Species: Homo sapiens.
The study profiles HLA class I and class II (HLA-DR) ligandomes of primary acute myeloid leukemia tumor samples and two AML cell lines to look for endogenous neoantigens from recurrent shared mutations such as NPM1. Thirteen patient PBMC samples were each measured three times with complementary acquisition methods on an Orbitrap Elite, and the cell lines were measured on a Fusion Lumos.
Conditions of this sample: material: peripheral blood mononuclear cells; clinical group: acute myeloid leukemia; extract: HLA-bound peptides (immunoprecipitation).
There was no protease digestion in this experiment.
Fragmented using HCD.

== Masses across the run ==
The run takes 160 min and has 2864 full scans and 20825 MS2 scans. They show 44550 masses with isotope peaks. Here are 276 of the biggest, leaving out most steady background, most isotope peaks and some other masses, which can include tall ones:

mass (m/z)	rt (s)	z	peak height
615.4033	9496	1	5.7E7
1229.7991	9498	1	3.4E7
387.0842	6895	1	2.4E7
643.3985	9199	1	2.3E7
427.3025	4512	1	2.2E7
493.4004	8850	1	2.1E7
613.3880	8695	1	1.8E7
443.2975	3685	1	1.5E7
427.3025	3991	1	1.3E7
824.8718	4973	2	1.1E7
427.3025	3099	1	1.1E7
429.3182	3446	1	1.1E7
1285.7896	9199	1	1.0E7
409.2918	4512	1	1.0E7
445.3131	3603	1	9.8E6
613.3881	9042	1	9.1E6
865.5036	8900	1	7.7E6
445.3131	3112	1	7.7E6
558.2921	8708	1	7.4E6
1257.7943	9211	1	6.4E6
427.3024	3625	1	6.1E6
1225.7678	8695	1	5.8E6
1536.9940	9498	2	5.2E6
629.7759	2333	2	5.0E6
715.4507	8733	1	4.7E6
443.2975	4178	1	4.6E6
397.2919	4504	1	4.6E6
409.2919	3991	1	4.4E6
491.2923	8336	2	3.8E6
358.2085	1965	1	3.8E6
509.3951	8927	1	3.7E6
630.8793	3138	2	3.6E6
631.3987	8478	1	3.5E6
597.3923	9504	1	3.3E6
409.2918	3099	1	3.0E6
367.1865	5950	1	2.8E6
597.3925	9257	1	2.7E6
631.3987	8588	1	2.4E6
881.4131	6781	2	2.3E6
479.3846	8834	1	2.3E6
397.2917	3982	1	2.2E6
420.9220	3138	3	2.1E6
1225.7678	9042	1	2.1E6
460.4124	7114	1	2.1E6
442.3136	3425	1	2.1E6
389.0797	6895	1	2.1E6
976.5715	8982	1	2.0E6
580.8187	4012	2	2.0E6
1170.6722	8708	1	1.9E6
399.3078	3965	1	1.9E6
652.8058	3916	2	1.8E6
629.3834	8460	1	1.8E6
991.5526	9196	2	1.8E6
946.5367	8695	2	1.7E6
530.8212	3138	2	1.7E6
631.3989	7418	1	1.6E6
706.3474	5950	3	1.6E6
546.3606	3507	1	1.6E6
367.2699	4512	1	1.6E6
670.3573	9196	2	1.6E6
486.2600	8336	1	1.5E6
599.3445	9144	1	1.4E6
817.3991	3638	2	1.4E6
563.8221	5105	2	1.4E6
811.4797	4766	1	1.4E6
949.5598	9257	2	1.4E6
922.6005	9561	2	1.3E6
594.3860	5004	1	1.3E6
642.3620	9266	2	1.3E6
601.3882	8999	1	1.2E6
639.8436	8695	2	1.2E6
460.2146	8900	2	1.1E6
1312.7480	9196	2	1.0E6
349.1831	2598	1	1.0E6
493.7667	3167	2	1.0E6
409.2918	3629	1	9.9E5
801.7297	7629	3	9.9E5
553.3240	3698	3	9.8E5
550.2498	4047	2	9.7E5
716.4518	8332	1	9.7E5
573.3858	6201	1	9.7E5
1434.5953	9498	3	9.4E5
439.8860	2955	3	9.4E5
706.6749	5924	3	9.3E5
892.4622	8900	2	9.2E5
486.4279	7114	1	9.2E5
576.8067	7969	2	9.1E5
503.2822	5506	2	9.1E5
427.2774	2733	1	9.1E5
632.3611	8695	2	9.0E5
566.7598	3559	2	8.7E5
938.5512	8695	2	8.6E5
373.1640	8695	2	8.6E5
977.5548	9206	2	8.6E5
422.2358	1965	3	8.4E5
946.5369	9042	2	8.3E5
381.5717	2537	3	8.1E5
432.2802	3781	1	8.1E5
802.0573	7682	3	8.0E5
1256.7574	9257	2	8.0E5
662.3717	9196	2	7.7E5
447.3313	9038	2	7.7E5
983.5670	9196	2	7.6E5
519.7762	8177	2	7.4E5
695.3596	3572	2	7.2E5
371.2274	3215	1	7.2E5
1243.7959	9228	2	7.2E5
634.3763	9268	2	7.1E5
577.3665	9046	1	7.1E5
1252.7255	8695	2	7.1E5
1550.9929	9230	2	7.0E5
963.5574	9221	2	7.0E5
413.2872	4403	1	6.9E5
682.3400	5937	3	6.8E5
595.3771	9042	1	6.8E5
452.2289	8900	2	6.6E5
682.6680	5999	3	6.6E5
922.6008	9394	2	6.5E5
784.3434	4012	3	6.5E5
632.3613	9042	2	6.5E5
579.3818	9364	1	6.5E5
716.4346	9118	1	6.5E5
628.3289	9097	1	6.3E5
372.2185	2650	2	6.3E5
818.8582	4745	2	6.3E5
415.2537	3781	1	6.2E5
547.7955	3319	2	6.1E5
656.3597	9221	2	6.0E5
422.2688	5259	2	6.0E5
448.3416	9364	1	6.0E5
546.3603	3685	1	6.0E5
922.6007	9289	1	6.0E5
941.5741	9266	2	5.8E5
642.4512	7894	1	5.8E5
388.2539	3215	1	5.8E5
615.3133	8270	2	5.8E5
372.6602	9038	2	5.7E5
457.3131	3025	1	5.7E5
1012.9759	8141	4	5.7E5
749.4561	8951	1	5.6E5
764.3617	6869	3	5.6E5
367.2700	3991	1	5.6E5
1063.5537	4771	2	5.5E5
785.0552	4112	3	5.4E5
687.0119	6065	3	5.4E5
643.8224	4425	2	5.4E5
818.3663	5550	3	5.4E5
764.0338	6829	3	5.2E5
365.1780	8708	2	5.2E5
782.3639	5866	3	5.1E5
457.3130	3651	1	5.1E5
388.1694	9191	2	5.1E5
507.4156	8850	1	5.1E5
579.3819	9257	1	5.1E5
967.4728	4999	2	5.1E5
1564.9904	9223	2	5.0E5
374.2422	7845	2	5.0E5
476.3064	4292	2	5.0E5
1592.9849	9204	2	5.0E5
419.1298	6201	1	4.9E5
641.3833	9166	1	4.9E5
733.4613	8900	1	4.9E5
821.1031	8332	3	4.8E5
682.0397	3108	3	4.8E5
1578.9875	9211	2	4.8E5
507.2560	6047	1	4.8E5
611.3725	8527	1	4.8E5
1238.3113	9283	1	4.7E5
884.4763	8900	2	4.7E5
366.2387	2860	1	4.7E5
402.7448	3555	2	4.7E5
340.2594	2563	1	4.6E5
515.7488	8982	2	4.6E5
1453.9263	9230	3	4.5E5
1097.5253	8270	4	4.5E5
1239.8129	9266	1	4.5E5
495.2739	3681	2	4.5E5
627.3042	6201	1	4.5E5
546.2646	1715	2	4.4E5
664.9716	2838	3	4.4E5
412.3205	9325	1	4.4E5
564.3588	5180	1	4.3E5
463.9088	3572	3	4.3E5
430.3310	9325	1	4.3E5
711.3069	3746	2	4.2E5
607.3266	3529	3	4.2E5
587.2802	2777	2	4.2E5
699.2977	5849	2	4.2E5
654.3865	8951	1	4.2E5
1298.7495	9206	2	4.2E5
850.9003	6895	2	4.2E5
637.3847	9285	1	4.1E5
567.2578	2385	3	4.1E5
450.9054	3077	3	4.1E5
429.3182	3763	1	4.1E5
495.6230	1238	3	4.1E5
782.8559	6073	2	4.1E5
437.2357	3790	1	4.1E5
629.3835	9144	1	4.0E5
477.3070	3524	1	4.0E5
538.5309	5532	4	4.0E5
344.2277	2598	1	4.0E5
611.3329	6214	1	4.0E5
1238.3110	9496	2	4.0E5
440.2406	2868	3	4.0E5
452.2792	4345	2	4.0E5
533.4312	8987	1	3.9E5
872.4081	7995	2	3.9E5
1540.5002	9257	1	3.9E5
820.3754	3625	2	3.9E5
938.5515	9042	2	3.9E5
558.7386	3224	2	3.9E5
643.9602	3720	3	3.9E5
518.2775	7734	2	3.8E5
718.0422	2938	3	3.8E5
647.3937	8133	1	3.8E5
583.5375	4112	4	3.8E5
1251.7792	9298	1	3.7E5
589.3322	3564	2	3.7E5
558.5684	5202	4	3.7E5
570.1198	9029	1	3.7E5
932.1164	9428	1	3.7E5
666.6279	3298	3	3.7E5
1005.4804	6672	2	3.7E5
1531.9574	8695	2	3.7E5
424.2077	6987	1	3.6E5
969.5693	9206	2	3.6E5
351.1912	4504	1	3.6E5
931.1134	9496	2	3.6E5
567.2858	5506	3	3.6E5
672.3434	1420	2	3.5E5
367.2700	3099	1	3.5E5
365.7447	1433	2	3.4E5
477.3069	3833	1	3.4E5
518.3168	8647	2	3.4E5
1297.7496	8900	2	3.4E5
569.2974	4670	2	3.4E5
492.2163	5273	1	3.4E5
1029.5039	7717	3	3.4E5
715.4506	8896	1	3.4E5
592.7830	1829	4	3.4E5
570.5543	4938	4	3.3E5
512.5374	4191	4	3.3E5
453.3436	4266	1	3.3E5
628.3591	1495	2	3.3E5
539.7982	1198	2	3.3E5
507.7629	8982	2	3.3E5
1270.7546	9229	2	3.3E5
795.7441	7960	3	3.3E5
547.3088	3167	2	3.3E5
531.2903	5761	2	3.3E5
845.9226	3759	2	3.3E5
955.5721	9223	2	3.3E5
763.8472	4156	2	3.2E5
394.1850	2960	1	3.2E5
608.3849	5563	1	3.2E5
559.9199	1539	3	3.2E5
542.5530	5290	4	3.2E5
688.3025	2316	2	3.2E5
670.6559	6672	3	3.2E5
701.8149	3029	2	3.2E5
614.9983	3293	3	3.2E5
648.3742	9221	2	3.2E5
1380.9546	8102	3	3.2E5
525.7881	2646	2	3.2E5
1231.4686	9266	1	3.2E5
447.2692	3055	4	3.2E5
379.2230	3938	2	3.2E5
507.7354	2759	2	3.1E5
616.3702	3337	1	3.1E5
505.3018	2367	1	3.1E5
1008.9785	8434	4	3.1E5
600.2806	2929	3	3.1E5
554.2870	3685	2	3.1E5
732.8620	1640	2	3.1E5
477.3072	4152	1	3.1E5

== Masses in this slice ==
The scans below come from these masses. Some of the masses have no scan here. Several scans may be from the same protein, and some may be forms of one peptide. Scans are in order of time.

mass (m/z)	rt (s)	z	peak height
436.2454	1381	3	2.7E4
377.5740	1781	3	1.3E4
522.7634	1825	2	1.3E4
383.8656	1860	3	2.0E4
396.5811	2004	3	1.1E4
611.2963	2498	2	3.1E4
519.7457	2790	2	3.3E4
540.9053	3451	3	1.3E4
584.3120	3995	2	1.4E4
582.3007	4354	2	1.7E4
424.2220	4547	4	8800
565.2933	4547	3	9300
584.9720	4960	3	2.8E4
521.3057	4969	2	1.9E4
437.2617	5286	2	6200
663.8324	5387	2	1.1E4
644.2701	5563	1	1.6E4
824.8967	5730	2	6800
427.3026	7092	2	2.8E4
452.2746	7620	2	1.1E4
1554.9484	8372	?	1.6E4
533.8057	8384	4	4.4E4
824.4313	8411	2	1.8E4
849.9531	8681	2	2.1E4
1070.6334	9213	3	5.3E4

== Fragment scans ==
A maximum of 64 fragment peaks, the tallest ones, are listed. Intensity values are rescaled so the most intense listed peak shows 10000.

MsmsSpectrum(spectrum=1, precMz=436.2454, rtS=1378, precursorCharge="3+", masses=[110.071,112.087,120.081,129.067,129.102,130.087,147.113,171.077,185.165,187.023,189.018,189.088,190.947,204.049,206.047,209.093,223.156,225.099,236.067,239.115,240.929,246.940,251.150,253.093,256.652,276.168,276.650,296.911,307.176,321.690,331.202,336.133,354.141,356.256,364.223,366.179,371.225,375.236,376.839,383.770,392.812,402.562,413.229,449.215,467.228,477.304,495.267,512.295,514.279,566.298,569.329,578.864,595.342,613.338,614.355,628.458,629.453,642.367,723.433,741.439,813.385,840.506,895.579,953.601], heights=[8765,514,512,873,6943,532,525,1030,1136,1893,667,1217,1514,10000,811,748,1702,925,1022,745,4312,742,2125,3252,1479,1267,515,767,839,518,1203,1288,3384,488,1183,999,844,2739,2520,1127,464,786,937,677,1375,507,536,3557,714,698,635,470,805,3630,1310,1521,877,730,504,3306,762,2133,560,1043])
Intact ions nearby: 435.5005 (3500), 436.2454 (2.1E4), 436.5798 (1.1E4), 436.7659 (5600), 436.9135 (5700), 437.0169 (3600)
Top candidate: TDHLVKTHTRV
Est. probability: 0.99
Competing matches: none found
Protein: Small ribosomal subunit protein uS5 (RPS2, P15880)
Explained peaks:
* 375.24 = y3
* 512.30 = y4
* 256.65 = y4²⁺
* 613.34 = y5
* 307.18 = y5²⁺
* 741.44 = y6
* 371.23 = y6²⁺
* 840.51 = y7
* 953.60 = y8
* 477.30 = y8²⁺
* 364.22 = y9³⁺
* 402.56 = y10³⁺
* 354.14 = b3
* 467.23 = b4
* 566.30 = b5
* 495.27 = y4-NH3
* 595.34 = y5-H2O
* 723.43 = y6-H2O
* 336.13 = b3-H2O
* 449.22 = b4-H2O
* 189.09 = a2
* 366.18 = DHL internal
* 110.07 = Imm-H
* 112.09 = Imm-R-NH3

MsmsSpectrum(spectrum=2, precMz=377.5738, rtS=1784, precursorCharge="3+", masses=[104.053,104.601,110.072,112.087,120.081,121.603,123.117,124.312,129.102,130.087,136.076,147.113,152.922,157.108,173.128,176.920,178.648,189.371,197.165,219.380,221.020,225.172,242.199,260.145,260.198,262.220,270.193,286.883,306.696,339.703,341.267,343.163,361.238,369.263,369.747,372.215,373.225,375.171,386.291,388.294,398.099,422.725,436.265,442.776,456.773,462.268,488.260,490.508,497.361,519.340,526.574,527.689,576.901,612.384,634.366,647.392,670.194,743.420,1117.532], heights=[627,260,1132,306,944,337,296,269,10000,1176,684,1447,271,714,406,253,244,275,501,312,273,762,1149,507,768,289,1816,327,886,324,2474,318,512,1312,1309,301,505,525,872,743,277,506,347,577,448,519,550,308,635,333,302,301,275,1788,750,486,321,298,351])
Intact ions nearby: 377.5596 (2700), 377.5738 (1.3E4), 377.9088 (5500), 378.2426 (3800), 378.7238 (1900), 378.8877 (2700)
Top candidate: RLVKDMKIK
Est. probability: 0.99
Competing matches: none found
Protein: Small ribosomal subunit protein uS5 (RPS2, P15880)
Explained peaks:
* 147.11 = y1
* 260.20 = y2
* 388.29 = y3
* 519.34 = y4
* 634.37 = y5
* 270.19 = b2
* 369.26 = b3
* 497.36 = b4
* 612.38 = b5
* 306.70 = b5²⁺
* 743.42 = b6
* 372.22 = b6²⁺
* 436.27 = b7²⁺
* 129.10 = y1-H2O
* 130.09 = y1-NH3
* 373.23 = y6-NH3²⁺
* 242.20 = a2
* 341.27 = a3
* 375.17 = KDM internal
* 104.05 = Imm-M
* 112.09 = Imm-R-NH3

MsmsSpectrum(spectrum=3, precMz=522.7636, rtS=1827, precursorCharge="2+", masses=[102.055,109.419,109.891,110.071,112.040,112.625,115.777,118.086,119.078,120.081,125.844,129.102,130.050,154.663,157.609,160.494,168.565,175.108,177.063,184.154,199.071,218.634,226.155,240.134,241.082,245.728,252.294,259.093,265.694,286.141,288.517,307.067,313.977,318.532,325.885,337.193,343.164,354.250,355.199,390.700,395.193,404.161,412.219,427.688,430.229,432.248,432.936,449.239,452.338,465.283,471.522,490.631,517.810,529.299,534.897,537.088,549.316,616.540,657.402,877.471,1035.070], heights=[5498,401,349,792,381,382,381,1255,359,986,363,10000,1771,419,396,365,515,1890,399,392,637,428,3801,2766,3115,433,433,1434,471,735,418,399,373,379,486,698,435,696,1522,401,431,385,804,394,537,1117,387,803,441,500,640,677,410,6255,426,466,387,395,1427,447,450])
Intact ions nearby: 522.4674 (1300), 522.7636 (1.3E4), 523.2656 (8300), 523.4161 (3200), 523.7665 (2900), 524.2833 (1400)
Top candidate: [+42.0106]-SEEKPKEGV
Est. probability: 0.99
Competing matches: none found
Protein: Small ubiquitin-related modifier 3 (SUMO3, P55854)
Explained peaks:
* 118.09 = y1
* 175.11 = y2
* 432.25 = y4
* 529.30 = y5
* 130.05 = b1
* 259.09 = b2
* 286.14 = y3-H2O
* 449.24 = y8-H2O²⁺
* 241.08 = b2-H2O
* 102.06 = a1
* 354.25 = KPK internal
* 355.20 = EKP internal
* 412.22 = PKEG internal

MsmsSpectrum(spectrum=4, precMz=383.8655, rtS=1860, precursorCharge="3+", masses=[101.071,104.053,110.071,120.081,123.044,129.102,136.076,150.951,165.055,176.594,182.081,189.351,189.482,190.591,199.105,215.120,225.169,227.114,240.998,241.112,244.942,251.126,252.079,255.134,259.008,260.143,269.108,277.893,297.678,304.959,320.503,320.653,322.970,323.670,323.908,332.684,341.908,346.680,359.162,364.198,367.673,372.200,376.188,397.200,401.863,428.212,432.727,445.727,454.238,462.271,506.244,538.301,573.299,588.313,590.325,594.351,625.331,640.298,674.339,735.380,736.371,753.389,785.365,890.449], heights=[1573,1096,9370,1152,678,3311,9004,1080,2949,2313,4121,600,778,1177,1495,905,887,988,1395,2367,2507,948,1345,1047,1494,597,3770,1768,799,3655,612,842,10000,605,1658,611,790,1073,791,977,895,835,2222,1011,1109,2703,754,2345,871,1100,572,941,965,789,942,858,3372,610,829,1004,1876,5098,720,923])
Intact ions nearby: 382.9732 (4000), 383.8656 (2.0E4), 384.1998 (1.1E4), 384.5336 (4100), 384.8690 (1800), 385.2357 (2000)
Top candidate: KMHQSRISY
Est. probability: 0.99
Competing matches: none found
Protein: Abnormal spindle-like microcephaly-associated protein (ASPM, Q8IZT6)
Explained peaks:
* 182.08 = y1
* 538.30 = y4
* 625.33 = y5
* 753.39 = y6
* 890.45 = y7
* 445.73 = y7²⁺
* 260.14 = b2
* 397.20 = b3
* 199.11 = b3²⁺
* 735.38 = y6-H2O
* 190.59 = b3-NH3²⁺
* 376.19 = b6-NH3²⁺
* 432.73 = b7-NH3²⁺
* 241.11 = MH-CO internal
* 269.11 = MH internal
* 372.20 = QSR internal
* 101.07 = Imm-Q
* 104.05 = Imm-M
* 110.07 = Imm-H
* 136.08 = Imm-Y

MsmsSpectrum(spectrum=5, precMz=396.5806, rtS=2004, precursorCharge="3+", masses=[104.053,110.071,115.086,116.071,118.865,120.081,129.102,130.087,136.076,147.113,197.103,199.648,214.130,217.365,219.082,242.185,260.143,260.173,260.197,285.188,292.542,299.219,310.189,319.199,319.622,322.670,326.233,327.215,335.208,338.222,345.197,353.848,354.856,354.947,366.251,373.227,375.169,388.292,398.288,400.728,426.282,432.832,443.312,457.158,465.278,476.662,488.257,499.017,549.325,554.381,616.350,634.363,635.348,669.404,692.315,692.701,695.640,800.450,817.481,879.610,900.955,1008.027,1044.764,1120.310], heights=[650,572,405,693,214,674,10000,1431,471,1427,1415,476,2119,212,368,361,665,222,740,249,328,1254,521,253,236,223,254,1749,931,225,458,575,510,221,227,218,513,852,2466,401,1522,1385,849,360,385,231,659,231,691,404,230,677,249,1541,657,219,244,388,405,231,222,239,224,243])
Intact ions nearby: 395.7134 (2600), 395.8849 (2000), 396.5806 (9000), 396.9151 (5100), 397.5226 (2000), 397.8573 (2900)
Against scan 2, the neutral mass is about 57.02 Da heavier. Recurring here: scan 2's y1, y2, y3 and y5. Moved by the same mass, divided by the ion's charge: scan 2's b2 to 327.22 (b3 here), b3 to 426.28 (b4 here), b4 to 554.38 (b5 here), b5 to 669.40 (b6 here), b5²⁺ to 335.21 (b6²⁺ here).
Top candidate: GRLVKDMKIK
Est. probability: 0.99
Competing matches: none found
Protein: Small ribosomal subunit protein uS5 (RPS2, P15880)
Explained peaks:
* 147.11 = y1
* 260.20 = y2
* 388.29 = y3
* 260.17 = y4²⁺
* 634.36 = y5
* 214.13 = b2
* 327.22 = b3
* 426.28 = b4
* 554.38 = b5
* 669.40 = b6
* 335.21 = b6²⁺
* 800.45 = b7
* 400.73 = b7²⁺
* 129.10 = y1-H2O
* 130.09 = y1-NH3
* 242.19 = y2-H2O
* 616.35 = y5-H2O
* 197.10 = b2-NH3
* 310.19 = b3-NH3
* 299.22 = a3
* 398.29 = a4
* 373.23 = MKI internal
* 375.17 = KDM internal
* 488.26 = DMKI internal
* 104.05 = Imm-M

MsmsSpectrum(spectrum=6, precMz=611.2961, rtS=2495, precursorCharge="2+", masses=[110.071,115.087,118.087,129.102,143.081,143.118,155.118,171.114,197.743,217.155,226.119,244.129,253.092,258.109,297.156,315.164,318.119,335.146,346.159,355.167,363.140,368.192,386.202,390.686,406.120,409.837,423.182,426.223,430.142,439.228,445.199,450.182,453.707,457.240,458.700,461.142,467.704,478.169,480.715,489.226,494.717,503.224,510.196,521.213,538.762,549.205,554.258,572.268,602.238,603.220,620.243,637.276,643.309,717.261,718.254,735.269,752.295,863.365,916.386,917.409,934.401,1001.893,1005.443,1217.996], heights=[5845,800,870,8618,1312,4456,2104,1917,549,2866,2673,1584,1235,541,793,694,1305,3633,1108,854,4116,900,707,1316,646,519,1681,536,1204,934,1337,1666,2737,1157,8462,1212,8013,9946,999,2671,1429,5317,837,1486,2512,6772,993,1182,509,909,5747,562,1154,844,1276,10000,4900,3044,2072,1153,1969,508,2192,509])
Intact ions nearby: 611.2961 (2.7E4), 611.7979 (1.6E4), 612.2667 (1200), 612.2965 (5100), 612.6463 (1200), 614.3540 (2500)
Top candidate: [-17.0265]-QNHDAADKAAVV
Est. probability: 0.99
Competing matches: none found
Protein: Heterogeneous nuclear ribonucleoprotein A0 (HNRNPA0, Q13151)
Explained peaks:
* 118.09 = y1
* 217.16 = y2
* 363.14 = b3
* 478.17 = b4
* 549.21 = b5
* 620.24 = b6
* 735.27 = b7
* 863.37 = b8
* 934.40 = b9
* 467.70 = b9²⁺
* 1005.44 = b10
* 503.22 = b10²⁺
* 461.14 = b4-NH3
* 602.24 = b6-H2O
* 603.22 = b6-NH3
* 717.26 = b7-H2O
* 423.18 = b8-H2O²⁺
* 916.39 = b9-H2O
* 458.70 = b9-H2O²⁺
* 335.15 = a3
* 521.21 = a5
* 115.09 = AA-CO internal
* 143.08 = AA internal
* 143.12 = AV-CO internal
* 171.11 = AV internal
* 244.13 = DK internal
* 253.09 = HD internal
* 258.11 = DAA internal
* 315.16 = ADK internal
* 386.20 = AADK internal
* 110.07 = Imm-H

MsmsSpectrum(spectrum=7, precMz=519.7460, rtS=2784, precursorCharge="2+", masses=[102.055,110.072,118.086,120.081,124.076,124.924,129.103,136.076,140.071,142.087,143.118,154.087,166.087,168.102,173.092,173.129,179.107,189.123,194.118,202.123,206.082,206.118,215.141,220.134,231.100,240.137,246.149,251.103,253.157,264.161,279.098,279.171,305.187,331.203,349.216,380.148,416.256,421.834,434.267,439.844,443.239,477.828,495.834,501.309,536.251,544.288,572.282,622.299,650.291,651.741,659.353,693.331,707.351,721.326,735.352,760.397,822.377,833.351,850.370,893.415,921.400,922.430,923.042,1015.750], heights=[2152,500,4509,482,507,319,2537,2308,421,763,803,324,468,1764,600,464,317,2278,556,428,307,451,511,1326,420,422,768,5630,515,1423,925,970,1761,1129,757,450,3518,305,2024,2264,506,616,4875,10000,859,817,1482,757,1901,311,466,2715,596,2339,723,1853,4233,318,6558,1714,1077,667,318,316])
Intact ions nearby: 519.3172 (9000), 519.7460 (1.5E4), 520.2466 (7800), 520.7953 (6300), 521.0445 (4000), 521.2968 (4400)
Top candidate: DYTRNAEAV
Est. probability: 0.99
Competing matches: none found
Protein: Protein flightless-1 homolog (FLII, Q13045)
Explained peaks:
* 118.09 = y1
* 189.12 = y2
* 659.35 = y6
* 760.40 = y7
* 279.10 = b2
* 380.15 = b3
* 536.25 = b4
* 650.29 = b5
* 721.33 = b6
* 850.37 = b7
* 921.40 = b8
* 833.35 = b7-NH3
* 251.10 = a2
* 622.30 = a5
* 693.33 = a6
* 822.38 = a7
* 893.42 = a8
* 443.24 = TRNA internal
* 102.06 = Imm-E
* 136.08 = Imm-Y

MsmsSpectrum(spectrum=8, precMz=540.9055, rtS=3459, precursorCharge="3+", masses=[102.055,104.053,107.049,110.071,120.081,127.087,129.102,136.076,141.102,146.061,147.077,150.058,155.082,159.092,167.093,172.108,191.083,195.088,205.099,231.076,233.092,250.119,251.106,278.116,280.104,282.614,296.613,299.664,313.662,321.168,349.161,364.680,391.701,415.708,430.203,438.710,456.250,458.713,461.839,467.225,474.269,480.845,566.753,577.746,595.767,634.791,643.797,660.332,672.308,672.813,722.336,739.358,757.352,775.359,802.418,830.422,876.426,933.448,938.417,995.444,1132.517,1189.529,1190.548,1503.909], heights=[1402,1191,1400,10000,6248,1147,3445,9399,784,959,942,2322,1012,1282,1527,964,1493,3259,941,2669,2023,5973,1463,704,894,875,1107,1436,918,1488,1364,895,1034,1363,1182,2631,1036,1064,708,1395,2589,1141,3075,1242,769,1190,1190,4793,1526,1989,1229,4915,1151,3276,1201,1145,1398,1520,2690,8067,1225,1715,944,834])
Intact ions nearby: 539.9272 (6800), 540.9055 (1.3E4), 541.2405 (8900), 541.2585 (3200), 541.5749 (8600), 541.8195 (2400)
Top candidate: NYGPGHGYDGEERAV
Est. probability: 0.99
Competing matches: none found
Protein: Protein lifeguard 3 (TMBIM1, Q969X1)
Explained peaks:
* 474.27 = y4
* 660.33 = y6
* 775.36 = y7
* 938.42 = y8
* 995.44 = y9
* 1132.52 = y10
* 566.75 = y10²⁺
* 1189.53 = y11
* 643.80 = y12²⁺
* 672.31 = y13²⁺
* 278.12 = b2
* 456.25 = y4-H2O
* 757.35 = y7-H2O
* 634.79 = y12-H2O²⁺
* 250.12 = a2
* 127.09 = GP-CO internal
* 155.08 = GP internal
* 167.09 = GH-CO internal
* 195.09 = GH internal
* 349.16 = GPGH internal
* 102.06 = Imm-E
* 110.07 = Imm-H
* 136.08 = Imm-Y
* 672.81 = y13²⁺ isotope

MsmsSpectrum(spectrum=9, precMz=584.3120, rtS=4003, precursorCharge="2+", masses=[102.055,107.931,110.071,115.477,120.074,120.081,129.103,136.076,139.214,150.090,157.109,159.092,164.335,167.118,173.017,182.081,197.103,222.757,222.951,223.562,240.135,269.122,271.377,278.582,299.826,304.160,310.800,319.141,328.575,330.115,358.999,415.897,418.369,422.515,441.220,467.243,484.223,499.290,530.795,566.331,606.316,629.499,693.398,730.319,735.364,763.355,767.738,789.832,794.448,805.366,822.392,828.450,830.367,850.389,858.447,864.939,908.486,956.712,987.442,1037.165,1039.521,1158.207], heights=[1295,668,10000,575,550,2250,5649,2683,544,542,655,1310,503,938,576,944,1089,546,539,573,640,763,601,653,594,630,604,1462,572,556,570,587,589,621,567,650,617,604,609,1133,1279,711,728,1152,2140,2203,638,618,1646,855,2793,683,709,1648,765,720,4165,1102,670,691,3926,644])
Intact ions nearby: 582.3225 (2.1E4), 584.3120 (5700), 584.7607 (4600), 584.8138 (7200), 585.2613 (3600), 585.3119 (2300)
Top candidate: KMNTERILY
Est. probability: 0.95
Competing matches: none found
Protein: Abnormal spindle-like microcephaly-associated protein (ASPM, Q8IZT6)
Explained peaks:
* 182.08 = y1
* 693.40 = y5
* 794.45 = y6
* 908.49 = y7
* 1039.52 = y8
* 102.06 = Imm-E
* 136.08 = Imm-Y

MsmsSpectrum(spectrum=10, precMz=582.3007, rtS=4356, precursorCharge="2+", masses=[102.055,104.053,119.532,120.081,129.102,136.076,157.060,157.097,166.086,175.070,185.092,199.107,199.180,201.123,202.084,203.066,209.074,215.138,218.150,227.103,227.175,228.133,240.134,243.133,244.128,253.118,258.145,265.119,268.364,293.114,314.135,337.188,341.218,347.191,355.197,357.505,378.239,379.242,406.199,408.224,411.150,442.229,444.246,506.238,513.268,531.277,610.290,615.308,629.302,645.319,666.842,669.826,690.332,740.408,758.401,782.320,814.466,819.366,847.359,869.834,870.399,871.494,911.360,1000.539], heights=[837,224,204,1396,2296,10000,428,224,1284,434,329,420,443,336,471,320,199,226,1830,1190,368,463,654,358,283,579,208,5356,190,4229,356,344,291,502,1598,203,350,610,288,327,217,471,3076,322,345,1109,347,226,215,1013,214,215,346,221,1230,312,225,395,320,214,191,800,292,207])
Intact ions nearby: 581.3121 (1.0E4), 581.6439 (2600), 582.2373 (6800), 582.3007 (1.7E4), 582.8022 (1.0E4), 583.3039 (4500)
Top candidate: YEILNSPEKA
Est. probability: 0.99
Competing matches: none found
Protein: 14-3-3 protein beta/alpha (YWHAB, P31946) (or a close relative)
Explained peaks:
* 218.15 = y2
* 347.19 = y3
* 444.25 = y4
* 531.28 = y5
* 645.32 = y6
* 758.40 = y7
* 871.49 = y8
* 1000.54 = y9
* 293.11 = b2
* 406.20 = b3
* 201.12 = y2-NH3
* 513.27 = y5-H2O
* 740.41 = y7-H2O
* 615.31 = b5-H2O
* 265.12 = a2
* 157.10 = SP-CO internal
* 185.09 = SP internal
* 199.11 = PE-CO internal
* 199.18 = IL-CO internal
* 202.08 = NS internal
* 215.14 = EI-CO internal
* 227.10 = PE internal
* 227.18 = IL internal
* 228.13 = LN internal
* 240.13 = EK-H2O internal
* 243.13 = EI internal
* 258.15 = EK internal
* 314.14 = SPE internal
* 337.19 = PEK-H2O internal
* 341.22 = ILN internal
* 355.20 = PEK internal
* 442.23 = SPEK internal
* 102.06 = Imm-E
* 136.08 = Imm-Y

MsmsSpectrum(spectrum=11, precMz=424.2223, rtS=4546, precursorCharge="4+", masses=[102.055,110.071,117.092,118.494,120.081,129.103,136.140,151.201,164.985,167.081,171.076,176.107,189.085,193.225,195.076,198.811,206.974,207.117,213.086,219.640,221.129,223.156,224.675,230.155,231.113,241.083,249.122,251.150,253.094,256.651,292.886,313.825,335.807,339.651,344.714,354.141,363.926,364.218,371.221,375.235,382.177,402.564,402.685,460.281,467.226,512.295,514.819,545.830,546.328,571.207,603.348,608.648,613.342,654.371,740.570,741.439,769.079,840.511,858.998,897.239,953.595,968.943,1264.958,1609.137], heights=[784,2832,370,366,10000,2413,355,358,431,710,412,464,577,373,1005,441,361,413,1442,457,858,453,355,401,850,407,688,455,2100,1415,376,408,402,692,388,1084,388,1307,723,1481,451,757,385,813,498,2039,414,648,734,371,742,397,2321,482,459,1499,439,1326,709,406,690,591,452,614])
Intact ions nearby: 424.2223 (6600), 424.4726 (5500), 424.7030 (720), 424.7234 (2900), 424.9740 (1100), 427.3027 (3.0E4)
Relative to scan 1, this peptide measures about 387.15 Da heavier. Shared peaks include scan 1's y4²⁺, y5, y6, y6²⁺, y7, y8, y9³⁺ and y10³⁺.
Top candidate: [-17.0265]-QEFTDHLVKTHTRV
Est. probability: 0.99
Competing matches: none found
Protein: Small ribosomal subunit protein uS5 (RPS2, P15880)
Explained peaks:
* 375.24 = y3
* 512.30 = y4
* 256.65 = y4²⁺
* 613.34 = y5
* 741.44 = y6
* 371.22 = y6²⁺
* 840.51 = y7
* 953.60 = y8
* 545.83 = y9²⁺
* 364.22 = y9³⁺
* 603.35 = y10²⁺
* 402.56 = y10³⁺
* 241.08 = b2
* 213.09 = a2
* 221.13 = FT-CO internal
* 223.16 = HL-CO internal
* 231.11 = FT-H2O internal
* 249.12 = FT internal
* 251.15 = HL internal
* 253.09 = DH internal
* 354.14 = TDH internal
* 467.23 = TDHL internal
* 102.06 = Imm-E
* 110.07 = Imm-H
* 120.08 = Imm-F
* 546.33 = y9²⁺ isotope

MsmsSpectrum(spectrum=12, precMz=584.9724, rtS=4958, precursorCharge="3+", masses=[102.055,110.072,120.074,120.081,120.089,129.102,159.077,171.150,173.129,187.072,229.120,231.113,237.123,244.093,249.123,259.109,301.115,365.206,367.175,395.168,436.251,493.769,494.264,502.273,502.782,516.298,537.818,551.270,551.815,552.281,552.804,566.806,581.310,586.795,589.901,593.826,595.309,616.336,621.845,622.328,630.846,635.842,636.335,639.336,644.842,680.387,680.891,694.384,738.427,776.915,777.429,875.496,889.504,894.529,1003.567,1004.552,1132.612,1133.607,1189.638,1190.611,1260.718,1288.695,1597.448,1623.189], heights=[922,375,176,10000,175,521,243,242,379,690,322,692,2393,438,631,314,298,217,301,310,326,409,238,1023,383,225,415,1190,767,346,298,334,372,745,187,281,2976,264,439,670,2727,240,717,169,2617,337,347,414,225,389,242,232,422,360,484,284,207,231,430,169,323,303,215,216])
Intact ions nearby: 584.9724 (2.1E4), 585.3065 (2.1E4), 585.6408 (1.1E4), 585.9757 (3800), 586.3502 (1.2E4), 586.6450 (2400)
Top candidate: ADAHRPKLNEGVVEFA
Est. probability: 0.99
Competing matches: none found
Protein: Serine/arginine-rich splicing factor 5 (SRSF5, Q13243)
Explained peaks:
* 237.12 = y2
* 187.07 = b2
* 395.17 = b4
* 551.27 = b5
* 889.50 = b8
* 502.27 = b9²⁺
* 566.81 = b10²⁺
* 595.31 = b11²⁺
* 1288.70 = b12
* 644.84 = b12²⁺
* 694.38 = b13²⁺
* 436.25 = b8-H2O²⁺
* 493.77 = b9-NH3²⁺
* 586.80 = b11-NH3²⁺
* 635.84 = b12-H2O²⁺
* 636.34 = b12-NH3²⁺
* 159.08 = a2
* 367.18 = a4
* 229.12 = VE internal
* 244.09 = NE internal
* 301.12 = NEG internal
* 365.21 = AHR internal
* 102.06 = Imm-E
* 110.07 = Imm-H
* 120.08 = Imm-F

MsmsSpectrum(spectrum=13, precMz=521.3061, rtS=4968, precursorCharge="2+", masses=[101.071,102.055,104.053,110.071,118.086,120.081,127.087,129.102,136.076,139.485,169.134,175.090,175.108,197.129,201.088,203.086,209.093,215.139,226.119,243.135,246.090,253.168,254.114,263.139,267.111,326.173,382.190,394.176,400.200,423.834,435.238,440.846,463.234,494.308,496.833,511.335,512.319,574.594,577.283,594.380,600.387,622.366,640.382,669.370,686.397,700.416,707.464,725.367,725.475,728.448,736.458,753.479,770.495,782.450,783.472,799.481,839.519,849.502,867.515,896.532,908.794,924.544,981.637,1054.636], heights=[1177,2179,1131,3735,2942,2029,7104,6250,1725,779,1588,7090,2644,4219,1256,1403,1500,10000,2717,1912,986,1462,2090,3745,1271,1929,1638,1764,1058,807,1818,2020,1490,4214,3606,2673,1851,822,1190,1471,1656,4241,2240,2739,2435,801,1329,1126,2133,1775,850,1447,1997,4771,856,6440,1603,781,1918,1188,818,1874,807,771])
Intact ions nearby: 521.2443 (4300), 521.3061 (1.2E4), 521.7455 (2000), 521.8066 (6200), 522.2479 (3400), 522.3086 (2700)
Top candidate: LERLGAGVAGV
Est. probability: 0.55
Competing matches: none found
Protein: Ribosomal protein S6 kinase delta-1 (RPS6KC1, Q96S38), if the peptide is right
Explained peaks:
* 118.09 = y1
* 175.11 = y2
* 799.48 = y9
* 243.14 = b2
* 512.32 = b4
* 640.38 = b6
* 867.52 = b9
* 924.54 = b10
* 782.45 = y9-NH3
* 494.31 = b4-H2O
* 622.37 = b6-H2O
* 849.50 = b9-H2O
* 215.14 = a2
* 896.53 = a10
* 102.06 = Imm-E

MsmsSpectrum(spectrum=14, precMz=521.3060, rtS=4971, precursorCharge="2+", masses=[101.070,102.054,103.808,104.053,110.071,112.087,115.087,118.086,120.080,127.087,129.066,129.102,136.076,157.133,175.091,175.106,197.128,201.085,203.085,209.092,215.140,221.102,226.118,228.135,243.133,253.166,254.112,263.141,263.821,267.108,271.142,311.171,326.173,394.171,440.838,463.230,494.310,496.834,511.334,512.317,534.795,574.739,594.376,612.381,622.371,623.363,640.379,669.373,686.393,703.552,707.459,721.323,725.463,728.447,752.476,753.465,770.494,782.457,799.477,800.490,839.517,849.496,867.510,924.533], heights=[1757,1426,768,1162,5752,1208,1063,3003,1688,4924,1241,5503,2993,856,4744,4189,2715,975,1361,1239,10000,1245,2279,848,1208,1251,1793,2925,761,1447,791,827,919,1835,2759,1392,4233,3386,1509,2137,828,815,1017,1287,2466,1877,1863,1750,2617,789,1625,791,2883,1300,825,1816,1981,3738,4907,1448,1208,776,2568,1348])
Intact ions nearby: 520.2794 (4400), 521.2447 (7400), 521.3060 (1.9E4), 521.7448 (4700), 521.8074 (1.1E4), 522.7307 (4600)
Top candidate: LERLGAGVAGV
Est. probability: 0.70
Competing matches: none found
Protein: Ribosomal protein S6 kinase delta-1 (RPS6KC1, Q96S38), if the peptide is right
Explained peaks:
* 118.09 = y1
* 175.11 = y2
* 799.48 = y9
* 243.13 = b2
* 512.32 = b4
* 640.38 = b6
* 867.51 = b9
* 924.53 = b10
* 228.14 = y3-H2O
* 782.46 = y9-NH3
* 494.31 = b4-H2O
* 622.37 = b6-H2O
* 623.36 = b6-NH3
* 849.50 = b9-H2O
* 215.14 = a2
* 612.38 = a6
* 102.05 = Imm-E
* 112.09 = Imm-R-NH3

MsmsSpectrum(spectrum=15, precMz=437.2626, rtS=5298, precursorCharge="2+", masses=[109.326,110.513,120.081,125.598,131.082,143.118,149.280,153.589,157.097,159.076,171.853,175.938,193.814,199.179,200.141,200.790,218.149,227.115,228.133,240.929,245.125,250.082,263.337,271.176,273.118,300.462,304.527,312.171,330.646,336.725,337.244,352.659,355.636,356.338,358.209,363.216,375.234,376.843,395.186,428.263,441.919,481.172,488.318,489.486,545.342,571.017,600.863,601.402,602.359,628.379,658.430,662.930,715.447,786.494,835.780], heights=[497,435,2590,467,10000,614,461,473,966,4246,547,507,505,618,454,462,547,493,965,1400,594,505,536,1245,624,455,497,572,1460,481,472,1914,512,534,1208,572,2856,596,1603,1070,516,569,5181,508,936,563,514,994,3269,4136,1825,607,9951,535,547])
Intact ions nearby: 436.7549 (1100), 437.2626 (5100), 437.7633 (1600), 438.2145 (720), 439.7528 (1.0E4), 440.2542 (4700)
Top candidate: SAGGIISRI
Est. probability: 0.99
Competing matches: none found
Protein: Tyrosine-protein kinase SYK (SYK, P43405)
Explained peaks:
* 375.23 = y3
* 488.32 = y4
* 601.40 = y5
* 658.43 = y6
* 715.45 = y7
* 159.08 = b2
* 273.12 = b4
* 271.18 = y2-NH3
* 358.21 = y3-NH3
* 131.08 = a2
* 245.13 = a4
* 228.13 = GGI internal

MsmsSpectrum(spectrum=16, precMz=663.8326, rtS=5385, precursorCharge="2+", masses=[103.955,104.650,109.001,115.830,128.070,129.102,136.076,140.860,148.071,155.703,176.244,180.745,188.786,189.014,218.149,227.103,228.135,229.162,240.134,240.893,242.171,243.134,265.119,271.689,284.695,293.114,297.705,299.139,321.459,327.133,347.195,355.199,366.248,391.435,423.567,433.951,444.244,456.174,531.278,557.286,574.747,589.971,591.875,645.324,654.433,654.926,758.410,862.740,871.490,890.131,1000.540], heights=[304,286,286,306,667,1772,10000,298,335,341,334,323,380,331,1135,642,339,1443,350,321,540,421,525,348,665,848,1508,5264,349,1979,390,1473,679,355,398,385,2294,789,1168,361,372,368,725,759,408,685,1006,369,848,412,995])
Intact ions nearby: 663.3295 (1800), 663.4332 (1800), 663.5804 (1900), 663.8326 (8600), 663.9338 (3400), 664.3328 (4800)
Against scan 10, this peptide measures about 163.06 Da heavier. Shared peaks include that scan's y2, y3, y4, y5, y6, y7, y8 and y9. Shifted by that mass: scan 10's b2 to 456.17 (b3 here).
Top candidate: YYEILNSPEKA
Est. probability: 0.99
Competing matches: none found
Protein: 14-3-3 protein beta/alpha (YWHAB, P31946) (or a close relative)
Explained peaks:
* 218.15 = y2
* 347.20 = y3
* 444.24 = y4
* 531.28 = y5
* 645.32 = y6
* 758.41 = y7
* 871.49 = y8
* 1000.54 = y9
* 327.13 = b2
* 456.17 = b3
* 299.14 = a2
* 227.10 = PE internal
* 228.14 = LN internal
* 243.13 = EI internal
* 265.12 = YE-CO internal
* 293.11 = YE internal
* 355.20 = PEK internal
* 136.08 = Imm-Y

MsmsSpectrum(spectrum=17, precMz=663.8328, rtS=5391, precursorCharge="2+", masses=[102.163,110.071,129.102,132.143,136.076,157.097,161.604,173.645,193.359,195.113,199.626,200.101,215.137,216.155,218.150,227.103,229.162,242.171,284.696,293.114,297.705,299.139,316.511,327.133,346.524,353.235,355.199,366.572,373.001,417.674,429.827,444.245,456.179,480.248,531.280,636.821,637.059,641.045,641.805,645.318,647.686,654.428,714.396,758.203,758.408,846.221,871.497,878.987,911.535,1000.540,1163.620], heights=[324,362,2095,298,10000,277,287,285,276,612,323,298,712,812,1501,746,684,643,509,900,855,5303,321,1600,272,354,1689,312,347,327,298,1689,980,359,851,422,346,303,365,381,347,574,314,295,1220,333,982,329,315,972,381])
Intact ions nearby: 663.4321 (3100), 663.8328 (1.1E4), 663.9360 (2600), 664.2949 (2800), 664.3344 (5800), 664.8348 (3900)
The same precursor as scan 16 and at about the same time. The peaks in common include that scan's b3, y2, y4, y5, y6, y7, y8 and y9.
Top candidate: YYEILNSPEKA
Est. probability: 0.99
Competing matches: none found
Protein: 14-3-3 protein beta/alpha (YWHAB, P31946) (or a close relative)
Explained peaks:
* 218.15 = y2
* 444.25 = y4
* 531.28 = y5
* 645.32 = y6
* 758.41 = y7
* 871.50 = y8
* 1000.54 = y9
* 327.13 = b2
* 456.18 = b3
* 299.14 = a2
* 227.10 = PE internal
* 293.11 = YE internal
* 355.20 = PEK internal
* 136.08 = Imm-Y

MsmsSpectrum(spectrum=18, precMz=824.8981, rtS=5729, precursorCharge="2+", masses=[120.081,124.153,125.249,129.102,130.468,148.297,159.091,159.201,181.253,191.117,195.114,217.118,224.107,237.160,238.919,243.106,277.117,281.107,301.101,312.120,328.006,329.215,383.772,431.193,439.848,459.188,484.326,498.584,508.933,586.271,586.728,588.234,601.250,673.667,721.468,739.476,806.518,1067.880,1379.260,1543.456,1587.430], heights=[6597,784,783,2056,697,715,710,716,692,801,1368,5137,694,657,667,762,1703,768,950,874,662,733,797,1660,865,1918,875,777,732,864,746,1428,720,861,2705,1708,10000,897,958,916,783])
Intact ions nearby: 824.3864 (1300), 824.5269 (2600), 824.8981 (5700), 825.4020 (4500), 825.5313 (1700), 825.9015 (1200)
Top candidate: [-17.0265]-QEAFEISKKEMQPT
Est. probability: 0.40
Competing matches: none found
Protein: 14-3-3 protein beta/alpha (YWHAB, P31946) (or a close relative), if the peptide is right
Explained peaks:
* 217.12 = y2
* 312.12 = b3
* 459.19 = b4
* 588.23 = b5
* 431.19 = a4
* 120.08 = Imm-F

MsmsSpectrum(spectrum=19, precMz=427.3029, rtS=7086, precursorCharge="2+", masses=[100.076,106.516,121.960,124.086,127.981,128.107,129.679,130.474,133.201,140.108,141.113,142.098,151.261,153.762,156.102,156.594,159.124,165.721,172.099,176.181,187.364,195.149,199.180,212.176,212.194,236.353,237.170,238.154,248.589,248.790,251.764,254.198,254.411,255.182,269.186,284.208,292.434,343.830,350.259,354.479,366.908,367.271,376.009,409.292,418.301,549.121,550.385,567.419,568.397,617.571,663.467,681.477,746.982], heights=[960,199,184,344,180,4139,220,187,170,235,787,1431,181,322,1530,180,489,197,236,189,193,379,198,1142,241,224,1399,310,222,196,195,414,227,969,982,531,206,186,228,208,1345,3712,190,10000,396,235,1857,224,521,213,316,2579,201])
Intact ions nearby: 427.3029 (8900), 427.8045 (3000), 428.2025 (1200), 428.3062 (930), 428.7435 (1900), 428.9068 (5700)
Top candidate: unidentified

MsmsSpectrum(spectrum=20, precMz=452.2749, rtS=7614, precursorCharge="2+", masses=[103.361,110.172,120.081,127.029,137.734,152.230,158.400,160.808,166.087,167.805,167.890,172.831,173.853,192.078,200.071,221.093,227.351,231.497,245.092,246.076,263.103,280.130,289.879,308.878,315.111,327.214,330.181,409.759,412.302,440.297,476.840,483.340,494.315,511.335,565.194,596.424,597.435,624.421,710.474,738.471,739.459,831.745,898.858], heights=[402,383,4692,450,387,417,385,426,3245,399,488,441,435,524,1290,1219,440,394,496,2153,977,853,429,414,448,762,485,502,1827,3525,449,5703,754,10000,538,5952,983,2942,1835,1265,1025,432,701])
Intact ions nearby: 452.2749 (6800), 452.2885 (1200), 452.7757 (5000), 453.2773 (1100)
Top candidate: RLGLALNF
Est. probability: 0.98
Competing matches: none found
Protein: 14-3-3 protein beta/alpha (YWHAB, P31946) (or a close relative)
Explained peaks:
* 166.09 = y1
* 280.13 = y2
* 327.21 = b3
* 440.30 = b4
* 511.34 = b5
* 624.42 = b6
* 738.47 = b7
* 263.10 = y2-NH3
* 494.32 = b5-NH3
* 412.30 = a4
* 483.34 = a5
* 596.42 = a6
* 120.08 = Imm-F

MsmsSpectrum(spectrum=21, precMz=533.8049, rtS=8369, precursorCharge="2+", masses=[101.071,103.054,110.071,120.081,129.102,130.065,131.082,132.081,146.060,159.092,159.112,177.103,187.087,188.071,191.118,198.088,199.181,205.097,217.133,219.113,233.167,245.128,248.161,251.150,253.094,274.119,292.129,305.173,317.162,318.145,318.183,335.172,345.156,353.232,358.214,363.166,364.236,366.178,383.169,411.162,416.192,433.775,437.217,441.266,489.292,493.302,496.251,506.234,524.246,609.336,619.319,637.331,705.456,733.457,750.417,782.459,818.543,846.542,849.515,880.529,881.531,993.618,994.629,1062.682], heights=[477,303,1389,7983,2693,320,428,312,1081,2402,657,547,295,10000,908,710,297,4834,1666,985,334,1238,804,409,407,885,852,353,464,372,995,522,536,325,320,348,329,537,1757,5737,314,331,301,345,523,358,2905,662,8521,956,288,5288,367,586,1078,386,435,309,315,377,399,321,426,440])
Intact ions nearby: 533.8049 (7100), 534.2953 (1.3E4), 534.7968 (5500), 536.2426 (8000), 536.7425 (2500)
Top candidate: no reliable match

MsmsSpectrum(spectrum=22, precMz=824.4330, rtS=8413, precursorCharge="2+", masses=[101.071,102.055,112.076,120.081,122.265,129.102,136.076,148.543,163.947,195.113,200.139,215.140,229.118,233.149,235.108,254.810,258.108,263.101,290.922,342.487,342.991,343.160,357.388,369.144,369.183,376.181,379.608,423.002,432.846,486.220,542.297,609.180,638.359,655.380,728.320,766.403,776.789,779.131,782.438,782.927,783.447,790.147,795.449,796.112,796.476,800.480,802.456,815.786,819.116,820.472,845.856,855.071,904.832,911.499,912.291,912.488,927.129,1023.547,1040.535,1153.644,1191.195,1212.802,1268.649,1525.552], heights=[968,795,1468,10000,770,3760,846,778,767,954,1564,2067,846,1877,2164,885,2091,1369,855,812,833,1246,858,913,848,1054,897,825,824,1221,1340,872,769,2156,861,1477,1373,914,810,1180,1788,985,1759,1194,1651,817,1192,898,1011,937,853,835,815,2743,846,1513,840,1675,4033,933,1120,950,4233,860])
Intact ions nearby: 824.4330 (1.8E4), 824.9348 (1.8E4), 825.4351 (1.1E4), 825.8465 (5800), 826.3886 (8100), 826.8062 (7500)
Top candidate: AKLDNLQQEIDFLT
Est. probability: 0.99
Competing matches: none found
Protein: Keratin, type II cytoskeletal 1 (KRT1, P04264) (or a close relative), a common contaminant
Explained peaks:
* 233.15 = y2
* 200.14 = b2
* 542.30 = b5
* 655.38 = b6
* 783.45 = b7
* 911.50 = b8
* 1040.54 = b9
* 1153.64 = b10
* 1268.65 = b11
* 102.06 = y1-H2O
* 215.14 = y2-H2O
* 638.36 = b6-NH3
* 766.40 = b7-NH3
* 343.16 = LDN internal
* 486.22 = QEID internal
* 101.07 = Imm-Q
* 120.08 = Imm-F

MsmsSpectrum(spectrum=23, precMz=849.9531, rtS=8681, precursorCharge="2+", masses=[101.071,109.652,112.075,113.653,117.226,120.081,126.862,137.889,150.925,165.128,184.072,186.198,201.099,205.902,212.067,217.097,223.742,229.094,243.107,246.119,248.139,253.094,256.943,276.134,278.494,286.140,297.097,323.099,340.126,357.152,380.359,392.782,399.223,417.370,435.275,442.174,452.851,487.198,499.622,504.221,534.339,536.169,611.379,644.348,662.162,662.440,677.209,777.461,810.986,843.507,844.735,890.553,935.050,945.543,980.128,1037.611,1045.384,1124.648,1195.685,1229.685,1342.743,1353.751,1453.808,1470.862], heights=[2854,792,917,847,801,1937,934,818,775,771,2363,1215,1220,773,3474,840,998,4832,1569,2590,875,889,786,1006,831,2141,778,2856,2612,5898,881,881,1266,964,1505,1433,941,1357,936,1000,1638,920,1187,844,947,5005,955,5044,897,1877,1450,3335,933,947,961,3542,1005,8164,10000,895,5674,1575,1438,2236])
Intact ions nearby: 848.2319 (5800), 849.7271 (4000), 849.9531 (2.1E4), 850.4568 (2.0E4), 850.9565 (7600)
Top candidate: NNQFASFIDKVRFL
Est. probability: 0.99
Competing matches: none found
Protein: Keratin, type II cytoskeletal 1 (KRT1, P04264) (or a close relative), a common contaminant
Explained peaks:
* 435.28 = y3
* 534.34 = y4
* 662.44 = y5
* 777.46 = y6
* 890.55 = y7
* 1037.61 = y8
* 1124.65 = y9
* 1195.69 = y10
* 1342.74 = y11
* 229.09 = b2
* 357.15 = b3
* 504.22 = b4
* 1453.81 = y12-NH3
* 212.07 = b2-NH3
* 340.13 = b3-NH3
* 487.20 = b4-NH3
* 201.10 = a2
* 243.11 = NQ internal
* 248.14 = QF-CO internal
* 276.13 = QF internal
* 101.07 = Imm-Q
* 120.08 = Imm-F

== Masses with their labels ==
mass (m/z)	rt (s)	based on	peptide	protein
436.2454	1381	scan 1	TDHLVKTHTRV	RPS2
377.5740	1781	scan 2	RLVKDMKIK	RPS2
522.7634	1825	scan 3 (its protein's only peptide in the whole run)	[+42.0106]-SEEKPKEGV	SUMO3 (rests on one peptide)
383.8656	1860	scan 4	KMHQSRISY	ASPM
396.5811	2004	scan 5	GRLVKDMKIK	RPS2
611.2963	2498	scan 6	[-17.0265]-QNHDAADKAAVV	HNRNPA0
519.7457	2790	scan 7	DYTRNAEAV	FLII
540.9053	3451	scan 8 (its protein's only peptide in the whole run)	NYGPGHGYDGEERAV	TMBIM1 (rests on one peptide)
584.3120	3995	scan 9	KMNTERILY	ASPM
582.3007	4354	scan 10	YEILNSPEKA	YWHAB (or a close relative)
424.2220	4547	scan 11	[-17.0265]-QEFTDHLVKTHTRV	RPS2
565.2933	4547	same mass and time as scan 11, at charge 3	[-17.0265]-QEFTDHLVKTHTRV	RPS2
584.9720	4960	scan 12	ADAHRPKLNEGVVEFA	SRSF5
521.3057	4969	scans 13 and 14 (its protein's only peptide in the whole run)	LERLGAGVAGV (uncertain)	RPS6KC1, if the peptide is right (rests on one peptide)
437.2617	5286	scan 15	SAGGIISRI	SYK
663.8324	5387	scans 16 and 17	YYEILNSPEKA	YWHAB (or a close relative)
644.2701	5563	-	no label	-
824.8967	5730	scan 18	[-17.0265]-QEAFEISKKEMQPT (only a guess)	YWHAB (or a close relative), if the peptide is right
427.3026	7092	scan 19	no label	-
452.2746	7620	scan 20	RLGLALNF	YWHAB (or a close relative)
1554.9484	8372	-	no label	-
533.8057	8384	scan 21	no label	-
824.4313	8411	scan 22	AKLDNLQQEIDFLT	KRT1 (or a close relative), a contaminant
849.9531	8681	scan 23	NNQFASFIDKVRFL	KRT1 (or a close relative), a contaminant
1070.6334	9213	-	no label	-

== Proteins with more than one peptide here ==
- Scans 1, 2, 5 and 11: 4 peptides of Small ribosomal subunit protein uS5 (RPS2, P15880). These scans cover residues 67-76 and 267-280 of its 293 residues.
- Scans 4 and 9: 2 peptides of Abnormal spindle-like microcephaly-associated protein (ASPM, Q8IZT6). These scans cover residues 2128-2136 and 3411-3419 of its 3477 residues.
- Scans 10, 16, 17 and 20: 3 peptides of 14-3-3 protein beta/alpha (YWHAB, P31946). These scans cover residues 169-176 and 180-190 of its 246 residues. Each could also come from a close relative. Scan 18 may belong here too.
- Scans 22 and 23: 2 peptides of Keratin, type II cytoskeletal 1 (KRT1, P04264), a common contaminant. These scans cover residues 188-201 and 303-316 of its 644 residues. 1 of the peptides could also come from a close relative.